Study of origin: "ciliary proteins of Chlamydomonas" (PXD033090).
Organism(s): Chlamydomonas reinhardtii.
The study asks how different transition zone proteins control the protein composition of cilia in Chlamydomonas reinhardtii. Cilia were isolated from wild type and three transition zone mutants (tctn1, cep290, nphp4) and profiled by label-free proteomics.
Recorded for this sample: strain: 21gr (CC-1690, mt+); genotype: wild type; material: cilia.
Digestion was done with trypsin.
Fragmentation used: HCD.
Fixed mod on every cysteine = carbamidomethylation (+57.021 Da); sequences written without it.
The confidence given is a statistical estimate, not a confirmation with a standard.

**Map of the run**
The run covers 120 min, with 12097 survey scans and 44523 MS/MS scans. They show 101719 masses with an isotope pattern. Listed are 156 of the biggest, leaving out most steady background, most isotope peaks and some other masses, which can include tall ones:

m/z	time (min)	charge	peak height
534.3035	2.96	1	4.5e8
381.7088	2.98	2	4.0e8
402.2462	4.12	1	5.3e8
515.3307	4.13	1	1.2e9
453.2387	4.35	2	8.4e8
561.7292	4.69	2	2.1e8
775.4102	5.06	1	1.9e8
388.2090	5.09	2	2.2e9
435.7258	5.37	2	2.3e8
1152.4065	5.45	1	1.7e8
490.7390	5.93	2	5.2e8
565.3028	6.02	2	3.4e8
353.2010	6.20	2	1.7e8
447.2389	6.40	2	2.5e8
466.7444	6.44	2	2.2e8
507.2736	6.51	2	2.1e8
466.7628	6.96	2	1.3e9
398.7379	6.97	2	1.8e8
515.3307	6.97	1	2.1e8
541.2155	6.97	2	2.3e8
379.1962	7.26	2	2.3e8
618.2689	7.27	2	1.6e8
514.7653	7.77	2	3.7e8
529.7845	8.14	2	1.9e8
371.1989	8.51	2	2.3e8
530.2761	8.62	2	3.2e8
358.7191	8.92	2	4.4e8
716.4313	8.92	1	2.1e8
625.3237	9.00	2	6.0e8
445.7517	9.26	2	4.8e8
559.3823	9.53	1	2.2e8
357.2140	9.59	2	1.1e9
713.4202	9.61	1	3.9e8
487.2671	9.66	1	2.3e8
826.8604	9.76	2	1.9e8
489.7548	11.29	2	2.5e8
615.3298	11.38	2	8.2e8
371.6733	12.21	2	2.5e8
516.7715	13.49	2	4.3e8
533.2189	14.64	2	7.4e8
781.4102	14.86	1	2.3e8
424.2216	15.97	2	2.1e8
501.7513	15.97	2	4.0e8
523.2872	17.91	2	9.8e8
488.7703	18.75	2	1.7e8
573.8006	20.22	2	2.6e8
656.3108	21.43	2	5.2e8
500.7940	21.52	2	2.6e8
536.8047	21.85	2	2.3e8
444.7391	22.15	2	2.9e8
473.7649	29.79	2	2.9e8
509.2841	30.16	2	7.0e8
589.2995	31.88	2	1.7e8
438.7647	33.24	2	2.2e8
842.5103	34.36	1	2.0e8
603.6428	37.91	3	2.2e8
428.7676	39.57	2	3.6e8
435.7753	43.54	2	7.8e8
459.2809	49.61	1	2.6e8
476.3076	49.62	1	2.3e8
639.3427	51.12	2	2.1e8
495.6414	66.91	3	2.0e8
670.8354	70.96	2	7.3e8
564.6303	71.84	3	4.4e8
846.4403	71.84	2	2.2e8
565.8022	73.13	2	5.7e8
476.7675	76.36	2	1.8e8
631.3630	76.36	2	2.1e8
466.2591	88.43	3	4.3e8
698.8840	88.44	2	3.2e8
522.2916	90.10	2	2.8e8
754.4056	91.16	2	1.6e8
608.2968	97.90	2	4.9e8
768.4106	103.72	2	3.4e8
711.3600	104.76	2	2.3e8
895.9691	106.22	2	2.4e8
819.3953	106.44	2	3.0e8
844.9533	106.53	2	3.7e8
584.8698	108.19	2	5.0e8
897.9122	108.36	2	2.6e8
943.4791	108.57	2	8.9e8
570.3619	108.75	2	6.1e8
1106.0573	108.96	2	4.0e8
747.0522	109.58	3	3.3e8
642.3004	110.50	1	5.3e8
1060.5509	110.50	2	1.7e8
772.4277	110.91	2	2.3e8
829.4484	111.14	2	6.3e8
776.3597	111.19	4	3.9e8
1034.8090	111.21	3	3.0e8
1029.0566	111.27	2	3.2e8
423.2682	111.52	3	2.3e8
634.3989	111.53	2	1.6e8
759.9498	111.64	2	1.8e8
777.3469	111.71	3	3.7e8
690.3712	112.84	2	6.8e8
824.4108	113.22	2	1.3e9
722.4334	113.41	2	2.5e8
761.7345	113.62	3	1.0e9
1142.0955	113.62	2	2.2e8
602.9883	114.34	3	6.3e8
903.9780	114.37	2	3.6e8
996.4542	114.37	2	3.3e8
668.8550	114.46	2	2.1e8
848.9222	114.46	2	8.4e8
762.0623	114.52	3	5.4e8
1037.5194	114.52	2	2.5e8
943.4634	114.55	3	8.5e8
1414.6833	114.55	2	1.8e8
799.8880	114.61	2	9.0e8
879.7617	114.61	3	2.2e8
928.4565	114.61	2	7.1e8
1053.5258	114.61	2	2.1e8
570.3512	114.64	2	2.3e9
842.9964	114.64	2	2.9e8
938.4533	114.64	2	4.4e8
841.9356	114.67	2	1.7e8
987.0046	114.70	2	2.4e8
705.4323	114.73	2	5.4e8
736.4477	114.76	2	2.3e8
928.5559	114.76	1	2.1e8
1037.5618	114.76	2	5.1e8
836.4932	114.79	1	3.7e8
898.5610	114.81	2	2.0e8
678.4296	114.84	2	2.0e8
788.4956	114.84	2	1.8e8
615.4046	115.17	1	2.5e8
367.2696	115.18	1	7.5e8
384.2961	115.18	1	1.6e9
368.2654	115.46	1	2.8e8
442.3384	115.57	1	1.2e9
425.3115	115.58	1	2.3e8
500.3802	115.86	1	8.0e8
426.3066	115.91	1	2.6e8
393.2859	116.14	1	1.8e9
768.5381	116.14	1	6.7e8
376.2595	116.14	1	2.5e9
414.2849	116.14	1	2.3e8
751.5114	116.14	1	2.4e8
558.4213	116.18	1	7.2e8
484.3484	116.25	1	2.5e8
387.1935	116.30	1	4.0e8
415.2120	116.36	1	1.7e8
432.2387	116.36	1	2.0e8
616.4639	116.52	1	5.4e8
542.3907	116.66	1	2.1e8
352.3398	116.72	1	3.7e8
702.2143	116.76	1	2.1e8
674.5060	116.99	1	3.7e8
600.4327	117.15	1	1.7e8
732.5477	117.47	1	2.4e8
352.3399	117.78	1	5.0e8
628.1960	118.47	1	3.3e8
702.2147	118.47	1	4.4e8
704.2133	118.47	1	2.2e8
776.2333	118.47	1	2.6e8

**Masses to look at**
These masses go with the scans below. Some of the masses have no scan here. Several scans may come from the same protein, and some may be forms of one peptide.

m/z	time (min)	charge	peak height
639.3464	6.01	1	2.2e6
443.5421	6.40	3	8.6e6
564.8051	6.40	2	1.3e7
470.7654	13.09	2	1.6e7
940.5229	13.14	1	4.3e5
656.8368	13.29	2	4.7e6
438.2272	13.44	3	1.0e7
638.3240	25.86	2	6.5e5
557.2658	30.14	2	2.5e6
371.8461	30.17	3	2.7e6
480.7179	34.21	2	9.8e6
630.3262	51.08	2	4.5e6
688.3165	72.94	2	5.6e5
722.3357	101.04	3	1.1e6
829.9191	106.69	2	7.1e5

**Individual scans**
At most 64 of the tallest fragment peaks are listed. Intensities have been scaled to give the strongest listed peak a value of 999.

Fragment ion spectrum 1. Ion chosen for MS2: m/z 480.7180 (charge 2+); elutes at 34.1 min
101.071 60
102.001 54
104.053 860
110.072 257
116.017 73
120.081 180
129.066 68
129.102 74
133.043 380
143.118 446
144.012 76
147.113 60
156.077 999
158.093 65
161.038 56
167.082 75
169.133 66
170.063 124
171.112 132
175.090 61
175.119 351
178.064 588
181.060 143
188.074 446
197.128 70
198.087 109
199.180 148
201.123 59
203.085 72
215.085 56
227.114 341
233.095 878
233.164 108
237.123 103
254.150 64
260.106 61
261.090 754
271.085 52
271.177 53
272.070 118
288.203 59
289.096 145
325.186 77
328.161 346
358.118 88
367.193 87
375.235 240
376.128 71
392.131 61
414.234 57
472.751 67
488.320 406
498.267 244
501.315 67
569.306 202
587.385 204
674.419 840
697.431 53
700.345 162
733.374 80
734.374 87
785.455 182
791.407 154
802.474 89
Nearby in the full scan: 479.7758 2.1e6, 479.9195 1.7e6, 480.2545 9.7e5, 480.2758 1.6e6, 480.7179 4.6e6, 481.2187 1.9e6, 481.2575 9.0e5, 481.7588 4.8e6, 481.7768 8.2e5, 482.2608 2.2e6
Best match: MEMAGITAH
Posterior probability: 0.99
Peak identities: immonium M 104.053; immonium H 110.072; y1 156.077; y2 227.114; a2 233.095; internal MAG 260.106; b2 261.090; y3 328.161; b3 392.131; y5 498.267; y6 569.306; y7 700.345

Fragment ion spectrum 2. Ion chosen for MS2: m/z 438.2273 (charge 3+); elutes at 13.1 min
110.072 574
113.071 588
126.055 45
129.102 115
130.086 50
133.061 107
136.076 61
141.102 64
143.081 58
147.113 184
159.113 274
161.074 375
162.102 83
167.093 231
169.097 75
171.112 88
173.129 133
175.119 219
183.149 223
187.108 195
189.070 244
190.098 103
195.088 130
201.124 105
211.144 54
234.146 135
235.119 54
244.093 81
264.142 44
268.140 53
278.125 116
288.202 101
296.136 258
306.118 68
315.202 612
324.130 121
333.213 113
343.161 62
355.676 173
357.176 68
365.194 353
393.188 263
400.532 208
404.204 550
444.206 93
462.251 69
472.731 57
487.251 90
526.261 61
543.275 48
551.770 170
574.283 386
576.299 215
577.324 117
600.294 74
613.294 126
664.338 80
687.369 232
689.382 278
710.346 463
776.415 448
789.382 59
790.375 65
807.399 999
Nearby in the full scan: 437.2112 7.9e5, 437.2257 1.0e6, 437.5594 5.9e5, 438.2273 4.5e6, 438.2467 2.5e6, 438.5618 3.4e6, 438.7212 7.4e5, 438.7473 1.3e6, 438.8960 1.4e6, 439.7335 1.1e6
Best match: LPTGHPPSSTYR
Posterior probability: 0.99
Peak identities: immonium H 110.072; immonium Y 136.076; y1 175.119; a2 183.149; b2 211.144; internal TGH-H2O 278.125; internal TGH 296.136; y6++ 355.676; internal PTGH 393.188; y11+++ 400.532; y7++ 404.204; y8++ 472.731; y4 526.261; y10++ 551.770; y11++ 600.294; y5 613.294; y6 710.346; y7-H2O 789.382; y7-NH3 790.375; y7 807.399
Probably co-isolated: GMLSGDPAK (2+, m/z 438.22): y1 147.113; b2 189.070; y3 315.202; y5 487.251; y6 574.283; y7 687.369

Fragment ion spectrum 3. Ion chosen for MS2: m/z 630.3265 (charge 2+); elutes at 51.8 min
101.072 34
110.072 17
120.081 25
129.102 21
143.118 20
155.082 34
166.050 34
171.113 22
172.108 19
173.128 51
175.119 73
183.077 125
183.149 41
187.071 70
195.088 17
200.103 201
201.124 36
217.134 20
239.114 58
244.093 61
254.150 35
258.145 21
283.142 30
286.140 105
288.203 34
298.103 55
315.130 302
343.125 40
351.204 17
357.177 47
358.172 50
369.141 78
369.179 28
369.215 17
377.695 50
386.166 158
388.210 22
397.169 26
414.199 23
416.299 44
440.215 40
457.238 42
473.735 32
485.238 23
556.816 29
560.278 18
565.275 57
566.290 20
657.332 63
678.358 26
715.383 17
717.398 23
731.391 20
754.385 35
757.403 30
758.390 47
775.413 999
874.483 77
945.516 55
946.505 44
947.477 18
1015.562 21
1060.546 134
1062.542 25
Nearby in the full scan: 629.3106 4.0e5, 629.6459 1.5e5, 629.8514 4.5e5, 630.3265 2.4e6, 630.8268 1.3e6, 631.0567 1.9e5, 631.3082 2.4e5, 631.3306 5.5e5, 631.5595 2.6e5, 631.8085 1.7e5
Best match: AQDAVPIGTMTR
Posterior probability: 0.99
Peak identities: immonium Q 101.072; internal AV-CO 143.118; internal AV 171.113; a2 172.108; y1 175.119; b2-NH3 183.077; internal DA 187.071; b2 200.103; internal QD 244.093; internal DAV 286.140; b3-NH3 298.103; b3 315.130; a4 358.172; b4-NH3 369.141; internal PIGT 369.215; b4 386.166; y7++ 388.210; internal QDAV 414.199; a5 457.238; b5 485.238; y5 565.275; y6 678.358; y7-H2O 757.403; y7-NH3 758.390; y7 775.413; y8 874.483; y9 945.516; y10 1060.546

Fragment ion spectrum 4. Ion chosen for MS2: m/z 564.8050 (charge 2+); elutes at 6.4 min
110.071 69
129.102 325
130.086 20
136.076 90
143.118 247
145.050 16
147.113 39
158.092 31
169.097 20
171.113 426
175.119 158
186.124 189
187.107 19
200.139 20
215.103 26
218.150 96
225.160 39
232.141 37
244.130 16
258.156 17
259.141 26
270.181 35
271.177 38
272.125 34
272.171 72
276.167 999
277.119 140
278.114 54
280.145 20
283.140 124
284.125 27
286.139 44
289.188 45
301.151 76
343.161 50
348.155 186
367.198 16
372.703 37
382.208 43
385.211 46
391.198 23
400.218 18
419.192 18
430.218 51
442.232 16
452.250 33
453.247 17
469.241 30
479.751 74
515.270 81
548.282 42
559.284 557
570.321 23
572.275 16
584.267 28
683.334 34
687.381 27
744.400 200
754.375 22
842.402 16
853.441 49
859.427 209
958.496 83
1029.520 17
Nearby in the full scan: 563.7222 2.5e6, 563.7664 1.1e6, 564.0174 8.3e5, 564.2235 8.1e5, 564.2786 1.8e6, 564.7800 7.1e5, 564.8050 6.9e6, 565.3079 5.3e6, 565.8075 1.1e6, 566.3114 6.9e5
Best match: VAVDGKPADTR
Posterior probability: 0.99
Peak identities: a2 143.118; y1-NH3 158.092; internal PA 169.097; b2 171.113; y1 175.119; internal GK 186.124; internal VD-CO 187.107; internal VD 215.103; y2-H2O 258.156; y2-NH3 259.141; b3 270.181; internal VDG 272.125; y2 276.167; y5++ 280.145; internal PAD 284.125; internal AVD 286.139; internal DGK 301.151; internal AVDG 343.161; b4-H2O 367.198; y7++ 372.703; b4 385.211; internal VDGK 400.218; y8++ 430.218; b5 442.232; y9++ 479.751; y10++ 515.270; y5 559.284; b6 570.321; y6 687.381; y7 744.400; y8-NH3 842.402; b9 853.441; y8 859.427; y9 958.496

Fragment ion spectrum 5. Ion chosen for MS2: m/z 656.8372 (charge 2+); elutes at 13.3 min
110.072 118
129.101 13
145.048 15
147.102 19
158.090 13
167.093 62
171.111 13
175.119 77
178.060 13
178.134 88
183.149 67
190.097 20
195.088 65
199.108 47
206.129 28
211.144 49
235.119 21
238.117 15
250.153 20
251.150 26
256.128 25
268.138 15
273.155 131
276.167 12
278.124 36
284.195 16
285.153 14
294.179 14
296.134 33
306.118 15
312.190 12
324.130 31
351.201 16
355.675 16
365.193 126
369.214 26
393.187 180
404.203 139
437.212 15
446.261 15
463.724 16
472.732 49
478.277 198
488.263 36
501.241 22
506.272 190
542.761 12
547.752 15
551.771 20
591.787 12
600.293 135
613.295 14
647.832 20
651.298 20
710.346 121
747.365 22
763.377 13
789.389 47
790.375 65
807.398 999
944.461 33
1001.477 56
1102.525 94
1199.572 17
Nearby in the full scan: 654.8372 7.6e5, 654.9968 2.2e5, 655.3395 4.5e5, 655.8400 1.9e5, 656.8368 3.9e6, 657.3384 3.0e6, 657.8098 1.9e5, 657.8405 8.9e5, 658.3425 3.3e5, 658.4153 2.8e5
The same neutral mass as scan 2, in a different charge state and at about the same time. The peaks in common include that scan's y5, y6, y6++, y7, y7++, y8++, y10++ and y11++.
Best match: LPTGHPPSSTYR
Posterior probability: 0.99
Peak identities: immonium H 110.072; y1-NH3 158.090; internal GH-CO 167.093; internal PT-CO 171.111; y1 175.119; a2 183.149; internal GH 195.088; internal PT 199.108; b2 211.144; internal HP 235.119; internal PTG-H2O 238.117; internal PTG 256.128; internal TGH-H2O 278.124; a3 284.195; b3-H2O 294.179; internal TGH 296.134; b3 312.190; b4-H2O 351.201; y6++ 355.675; b4 369.214; internal PTGH 393.187; y7++ 404.203; y8-H2O++ 463.724; y8++ 472.732; a5 478.277; b5-H2O 488.263; y9++ 501.241; b5 506.272; y10-H2O++ 542.761; y10++ 551.771; y11++ 600.293; y5 613.295; prec-H2O++ 647.832; y6 710.346; y7-H2O 789.389; y7-NH3 790.375; y7 807.398; y8 944.461; y9 1001.477; y10 1102.525; y11 1199.572

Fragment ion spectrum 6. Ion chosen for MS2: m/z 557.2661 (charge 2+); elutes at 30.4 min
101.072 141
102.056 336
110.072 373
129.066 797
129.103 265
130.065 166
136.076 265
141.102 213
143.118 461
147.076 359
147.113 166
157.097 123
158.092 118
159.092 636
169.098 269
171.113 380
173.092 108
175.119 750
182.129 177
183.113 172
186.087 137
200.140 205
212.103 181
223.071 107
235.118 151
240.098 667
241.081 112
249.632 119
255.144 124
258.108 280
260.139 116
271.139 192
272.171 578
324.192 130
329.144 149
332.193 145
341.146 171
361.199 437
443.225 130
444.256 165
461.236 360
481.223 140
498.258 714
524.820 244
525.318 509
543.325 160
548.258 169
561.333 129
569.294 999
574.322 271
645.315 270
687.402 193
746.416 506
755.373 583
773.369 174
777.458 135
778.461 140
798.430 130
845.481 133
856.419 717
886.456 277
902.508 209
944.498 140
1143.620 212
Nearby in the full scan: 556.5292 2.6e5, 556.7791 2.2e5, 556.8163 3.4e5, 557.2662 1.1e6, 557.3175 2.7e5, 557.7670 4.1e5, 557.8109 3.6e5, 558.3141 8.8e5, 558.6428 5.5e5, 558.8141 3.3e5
Best match: EQTWAHWR
Posterior probability: 0.99
Peak identities: immonium Q 101.072; a1 102.056; immonium H 110.072; y1-NH3 158.092; immonium W 159.092; y1 175.119; b2-H2O 240.098; b2-NH3 241.081; b2 258.108; b3-H2O 341.146; y2 361.199; y3 498.258; prec-H2O++ 548.258; y4 569.294; y5 755.373; y6 856.419
Probably co-isolated: VAEQLIENAK (2+, m/z 557.81): y1 147.113; b2 171.113; y3 332.193; y4 461.236; y5 574.322; y6 687.402; y8 944.498

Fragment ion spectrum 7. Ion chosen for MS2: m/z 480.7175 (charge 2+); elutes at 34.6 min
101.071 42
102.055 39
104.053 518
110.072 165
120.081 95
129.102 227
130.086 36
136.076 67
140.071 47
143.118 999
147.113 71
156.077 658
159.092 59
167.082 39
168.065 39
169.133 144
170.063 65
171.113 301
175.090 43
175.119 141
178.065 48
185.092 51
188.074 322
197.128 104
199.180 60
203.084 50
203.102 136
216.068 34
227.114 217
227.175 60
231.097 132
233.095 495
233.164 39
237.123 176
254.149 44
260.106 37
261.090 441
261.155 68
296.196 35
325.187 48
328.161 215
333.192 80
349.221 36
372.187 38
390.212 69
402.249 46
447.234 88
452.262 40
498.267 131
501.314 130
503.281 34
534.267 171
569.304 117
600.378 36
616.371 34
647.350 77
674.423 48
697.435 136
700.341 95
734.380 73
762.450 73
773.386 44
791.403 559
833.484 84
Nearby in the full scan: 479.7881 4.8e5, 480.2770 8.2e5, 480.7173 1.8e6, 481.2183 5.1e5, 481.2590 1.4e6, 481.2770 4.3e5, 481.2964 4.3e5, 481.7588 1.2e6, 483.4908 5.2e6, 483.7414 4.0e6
Same precursor as scan 1. The peaks in common include that scan's b2, y1, y2, y3, y5, y6 and y7.
Best match: MEMAGITAH
Posterior probability: 0.99
Peak identities: immonium E 102.055; immonium M 104.053; immonium H 110.072; y1 156.077; y2 227.114; a2 233.095; internal MAG 260.106; b2 261.090; y3 328.161; y5 498.267; y6 569.304; y7 700.341

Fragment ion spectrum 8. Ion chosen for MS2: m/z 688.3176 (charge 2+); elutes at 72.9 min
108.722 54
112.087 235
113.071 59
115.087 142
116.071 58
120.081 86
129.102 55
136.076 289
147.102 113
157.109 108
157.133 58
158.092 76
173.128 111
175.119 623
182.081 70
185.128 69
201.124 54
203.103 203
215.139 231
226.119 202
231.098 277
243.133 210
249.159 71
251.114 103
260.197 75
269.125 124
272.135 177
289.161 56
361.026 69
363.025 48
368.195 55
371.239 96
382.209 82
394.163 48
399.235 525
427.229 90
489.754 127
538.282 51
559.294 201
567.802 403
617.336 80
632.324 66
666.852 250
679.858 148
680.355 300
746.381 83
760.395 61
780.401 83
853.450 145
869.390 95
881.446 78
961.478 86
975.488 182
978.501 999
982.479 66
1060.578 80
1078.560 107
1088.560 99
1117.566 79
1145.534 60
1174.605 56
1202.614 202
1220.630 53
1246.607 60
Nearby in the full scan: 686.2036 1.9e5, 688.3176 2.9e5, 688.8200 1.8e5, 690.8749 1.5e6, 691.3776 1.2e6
Best match: TEYLDEYSDIK
Posterior probability: 0.90
Peak identities: y1-H2O 129.102; immonium Y 136.076; a2 203.103; b2 231.098; y2 260.197; b3 394.163; y7 869.390; y8 982.479; y9 1145.534

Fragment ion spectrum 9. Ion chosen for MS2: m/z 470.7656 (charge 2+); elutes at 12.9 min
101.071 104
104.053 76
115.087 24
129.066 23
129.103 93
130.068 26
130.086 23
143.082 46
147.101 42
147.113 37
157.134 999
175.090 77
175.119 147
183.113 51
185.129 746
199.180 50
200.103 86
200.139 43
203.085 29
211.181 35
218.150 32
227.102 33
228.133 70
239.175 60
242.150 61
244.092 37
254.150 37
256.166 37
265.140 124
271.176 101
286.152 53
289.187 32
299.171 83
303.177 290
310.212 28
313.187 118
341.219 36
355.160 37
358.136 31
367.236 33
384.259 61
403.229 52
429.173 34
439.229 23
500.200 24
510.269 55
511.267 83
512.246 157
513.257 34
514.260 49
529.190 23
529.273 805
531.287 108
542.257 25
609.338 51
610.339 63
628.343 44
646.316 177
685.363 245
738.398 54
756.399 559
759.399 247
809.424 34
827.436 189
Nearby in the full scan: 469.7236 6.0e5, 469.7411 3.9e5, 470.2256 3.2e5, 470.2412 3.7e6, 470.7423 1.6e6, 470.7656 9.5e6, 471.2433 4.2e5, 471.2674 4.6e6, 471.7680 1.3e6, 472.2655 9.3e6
Best match: LAAGVPEQR
Posterior probability: 0.99
Peak identities: immonium Q 101.071; internal AA-CO 115.087; internal AG 129.066; internal AA 143.082; a2 157.134; y1 175.119; b2 185.129; internal AAG 200.103; internal PE 227.102; internal AGV 228.133; internal GVP 254.150; b3 256.166; y4++ 265.140; y2-NH3 286.152; internal AAGV 299.171; y2 303.177; b4 313.187; internal PEQ 355.160; y4-H2O 511.267; y4-NH3 512.246; y4 529.273; y5 628.343; y6 685.363; y7 756.399; y8-H2O 809.424; y8 827.436

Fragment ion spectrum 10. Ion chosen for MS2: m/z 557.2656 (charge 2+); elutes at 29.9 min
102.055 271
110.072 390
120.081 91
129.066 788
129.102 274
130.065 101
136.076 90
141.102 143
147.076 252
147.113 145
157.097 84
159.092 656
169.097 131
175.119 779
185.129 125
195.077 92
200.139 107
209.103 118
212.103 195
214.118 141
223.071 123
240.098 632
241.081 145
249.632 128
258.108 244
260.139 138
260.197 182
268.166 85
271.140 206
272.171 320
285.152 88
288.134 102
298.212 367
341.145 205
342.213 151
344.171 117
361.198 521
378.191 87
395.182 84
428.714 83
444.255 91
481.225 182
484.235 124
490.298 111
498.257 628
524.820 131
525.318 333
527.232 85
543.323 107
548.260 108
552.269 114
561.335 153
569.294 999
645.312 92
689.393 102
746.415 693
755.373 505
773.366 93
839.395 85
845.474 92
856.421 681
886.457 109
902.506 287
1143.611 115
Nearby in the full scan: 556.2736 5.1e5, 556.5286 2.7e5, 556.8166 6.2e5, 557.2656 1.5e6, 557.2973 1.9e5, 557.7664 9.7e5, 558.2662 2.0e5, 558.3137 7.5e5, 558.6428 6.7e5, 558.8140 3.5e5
The same precursor as scan 6. The peaks in common include that scan's b2, y1, y2, y3, y4, y5 and y6.
Best match: EQTWAHWR
Posterior probability: 0.99
Peak identities: a1 102.055; immonium H 110.072; immonium W 159.092; y1 175.119; internal AH 209.103; b2-H2O 240.098; b2-NH3 241.081; b2 258.108; internal TW-CO 260.139; y4++ 285.152; internal TW 288.134; b3-H2O 341.145; y2-NH3 344.171; y2 361.198; y5++ 378.191; internal WAH 395.182; y6++ 428.714; y7-NH3++ 484.235; y3 498.257; prec-H2O++ 548.260; y4-NH3 552.269; y4 569.294; y5 755.373; y6-NH3 839.395; y6 856.421

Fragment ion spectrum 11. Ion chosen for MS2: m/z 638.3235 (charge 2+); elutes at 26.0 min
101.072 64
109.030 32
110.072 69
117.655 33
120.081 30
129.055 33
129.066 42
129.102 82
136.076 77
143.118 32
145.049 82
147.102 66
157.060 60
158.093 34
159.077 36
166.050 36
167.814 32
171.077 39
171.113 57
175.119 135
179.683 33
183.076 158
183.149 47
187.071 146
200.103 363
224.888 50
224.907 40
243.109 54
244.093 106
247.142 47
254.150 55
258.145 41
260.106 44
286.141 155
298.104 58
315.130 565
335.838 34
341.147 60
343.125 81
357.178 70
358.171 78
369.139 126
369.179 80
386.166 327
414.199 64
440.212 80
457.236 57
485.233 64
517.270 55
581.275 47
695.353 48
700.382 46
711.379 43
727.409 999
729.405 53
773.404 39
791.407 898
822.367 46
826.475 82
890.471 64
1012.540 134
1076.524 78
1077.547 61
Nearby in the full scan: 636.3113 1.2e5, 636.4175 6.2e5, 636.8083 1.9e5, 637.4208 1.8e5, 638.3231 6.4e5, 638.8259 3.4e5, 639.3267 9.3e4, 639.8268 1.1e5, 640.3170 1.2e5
Compared with scan 3, the neutral mass is about 15.99 Da heavier. Shared peaks include that scan's b2, b3, b4, b5 and y1. Shifted by that mass: scan 3's y5 to 581.275, y7 to 791.407, y8 to 890.471.
Best match: AQDAVPIGTM[Oxidation]TR
Posterior probability: 0.99
Peak identities: immonium Q 101.072; internal AV-CO 143.118; y1-NH3 158.093; internal GT 159.077; internal AV 171.113; y1 175.119; b2-NH3 183.076; internal DA 187.071; b2 200.103; internal QD 244.093; internal DAV 286.141; b3-NH3 298.104; b3 315.130; a4 358.171; b4-NH3 369.139; b4 386.166; internal QDAV 414.199; b5 485.233; y5-CH4SO 517.270; y5 581.275; y7-CH4SO 727.409; y7-H2O 773.404; y7 791.407; y8-CH4SO 826.475; y8 890.471; y10-CH4SO 1012.540

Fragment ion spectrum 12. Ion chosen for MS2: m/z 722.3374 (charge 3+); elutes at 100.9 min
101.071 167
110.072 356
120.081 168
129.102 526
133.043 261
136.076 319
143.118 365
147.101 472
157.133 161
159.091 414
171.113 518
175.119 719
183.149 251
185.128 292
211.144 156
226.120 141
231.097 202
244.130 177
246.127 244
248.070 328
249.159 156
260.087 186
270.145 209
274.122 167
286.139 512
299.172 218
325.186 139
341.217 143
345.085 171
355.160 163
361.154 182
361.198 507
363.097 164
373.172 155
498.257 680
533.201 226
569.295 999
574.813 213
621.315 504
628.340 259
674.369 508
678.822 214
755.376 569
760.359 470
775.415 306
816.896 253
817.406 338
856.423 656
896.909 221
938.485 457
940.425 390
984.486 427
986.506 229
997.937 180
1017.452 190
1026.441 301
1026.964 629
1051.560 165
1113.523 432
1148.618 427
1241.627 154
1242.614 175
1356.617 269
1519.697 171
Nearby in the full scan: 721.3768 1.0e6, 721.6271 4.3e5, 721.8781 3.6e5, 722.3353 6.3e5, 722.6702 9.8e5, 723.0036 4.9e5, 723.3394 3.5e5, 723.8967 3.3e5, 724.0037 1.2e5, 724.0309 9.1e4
Relative to scan 6, the neutral mass is about 1051.47 Da heavier. The peaks in common include that scan's y1, y2, y3, y4, y5 and y6.
Best match: LGDSCLYDKEQTWAHWR
Posterior probability: 0.99
Peak identities: immonium Q 101.071; immonium H 110.072; immonium C(cam) 133.043; immonium Y 136.076; a2 143.118; immonium W 159.091; b2 171.113; y1 175.119; internal DK 244.130; internal CL-CO 246.127; internal SC 248.070; internal GDS 260.087; internal CL 274.122; b3 286.139; internal DSC-H2O 345.085; b4-H2O 355.160; internal SCL 361.154; y2 361.198; internal DSC 363.097; b4 373.172; y3 498.257; b5 533.201; y4 569.295; y9++ 621.315; y10++ 678.822; y5 755.376; y11++ 760.359; y12++ 816.896; y6 856.423; y13++ 896.909; y14++ 940.425; y7 984.486; y15++ 997.937; y16-H2O++ 1017.452; y16++ 1026.441; y8 1113.523; y9 1241.627; y11 1519.697

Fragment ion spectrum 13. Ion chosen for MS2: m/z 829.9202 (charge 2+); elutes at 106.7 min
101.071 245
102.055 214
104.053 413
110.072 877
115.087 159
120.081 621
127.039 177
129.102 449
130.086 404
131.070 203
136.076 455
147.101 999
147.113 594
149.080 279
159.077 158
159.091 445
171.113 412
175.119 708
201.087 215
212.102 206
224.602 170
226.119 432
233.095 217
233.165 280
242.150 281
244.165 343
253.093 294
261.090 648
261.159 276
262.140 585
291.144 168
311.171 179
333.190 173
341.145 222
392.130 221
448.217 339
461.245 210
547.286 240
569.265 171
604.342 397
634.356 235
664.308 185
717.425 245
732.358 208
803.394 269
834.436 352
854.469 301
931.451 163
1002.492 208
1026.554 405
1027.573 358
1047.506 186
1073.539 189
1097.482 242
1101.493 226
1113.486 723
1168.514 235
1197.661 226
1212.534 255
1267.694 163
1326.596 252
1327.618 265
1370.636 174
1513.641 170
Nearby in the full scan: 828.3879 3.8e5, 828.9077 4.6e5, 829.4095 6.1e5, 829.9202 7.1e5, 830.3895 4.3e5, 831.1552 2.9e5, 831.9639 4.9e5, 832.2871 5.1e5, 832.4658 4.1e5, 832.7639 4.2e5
Relative to scan 1, the neutral mass is about 698.40 Da heavier. Recurring here: scan 1's b2 and b3. Moved by the same mass: that scan's y1 to 854.469 (y8 here), y3 to 1026.554 (y10 here), y6 to 1267.694 (y13 here).
Best match: MEMAGITAHIGTITGR
Posterior probability: 0.99
Peak identities: immonium E 102.055; immonium M 104.053; immonium H 110.072; y1 175.119; a2 233.095; internal AGI 242.150; b2 261.090; y3 333.190; b3 392.130; y6 604.342; y13++ 634.356; y7 717.425; y8 854.469; y10 1026.554; y13 1267.694

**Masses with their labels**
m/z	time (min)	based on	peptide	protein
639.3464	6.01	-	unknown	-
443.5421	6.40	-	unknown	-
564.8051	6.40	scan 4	VAVDGKPADTR	Uncharacterized protein (A8IXN7)
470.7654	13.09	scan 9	LAAGVPEQR	Uncharacterized protein (A8IXN7)
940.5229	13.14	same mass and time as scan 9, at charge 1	LAAGVPEQR	Uncharacterized protein (A8IXN7)
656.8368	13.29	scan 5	LPTGHPPSSTYR	Uncharacterized protein (A8IXN7)
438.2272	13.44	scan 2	LPTGHPPSSTYR	Uncharacterized protein (A8IXN7)
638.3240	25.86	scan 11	AQDAVPIGTM[Oxidation]TR	Uncharacterized protein (A8IXN7)
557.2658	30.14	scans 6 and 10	EQTWAHWR	Uncharacterized protein (A8IXN7)
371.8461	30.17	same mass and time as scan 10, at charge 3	EQTWAHWR	Uncharacterized protein (A8IXN7)
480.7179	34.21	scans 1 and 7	MEMAGITAH	Uncharacterized protein (A8IXN7)
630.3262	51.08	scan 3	AQDAVPIGTMTR	Uncharacterized protein (A8IXN7)
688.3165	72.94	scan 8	TEYLDEYSDIK	Uncharacterized protein (A8IXN7)
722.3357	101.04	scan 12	LGDSCLYDKEQTWAHWR	Uncharacterized protein (A8IXN7)
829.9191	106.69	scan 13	MEMAGITAHIGTITGR	Uncharacterized protein (A8IXN7)

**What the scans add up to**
- Scans 1, 2, 3, 4, 5, 6, 7, 8, 9, 10, 11, 12 and 13: 9 peptides of Uncharacterized protein (CHLRE_03g200950v5, A8IXN7). These scans cover residues 28-63, 74-97 and 105-132 of its 139 residues.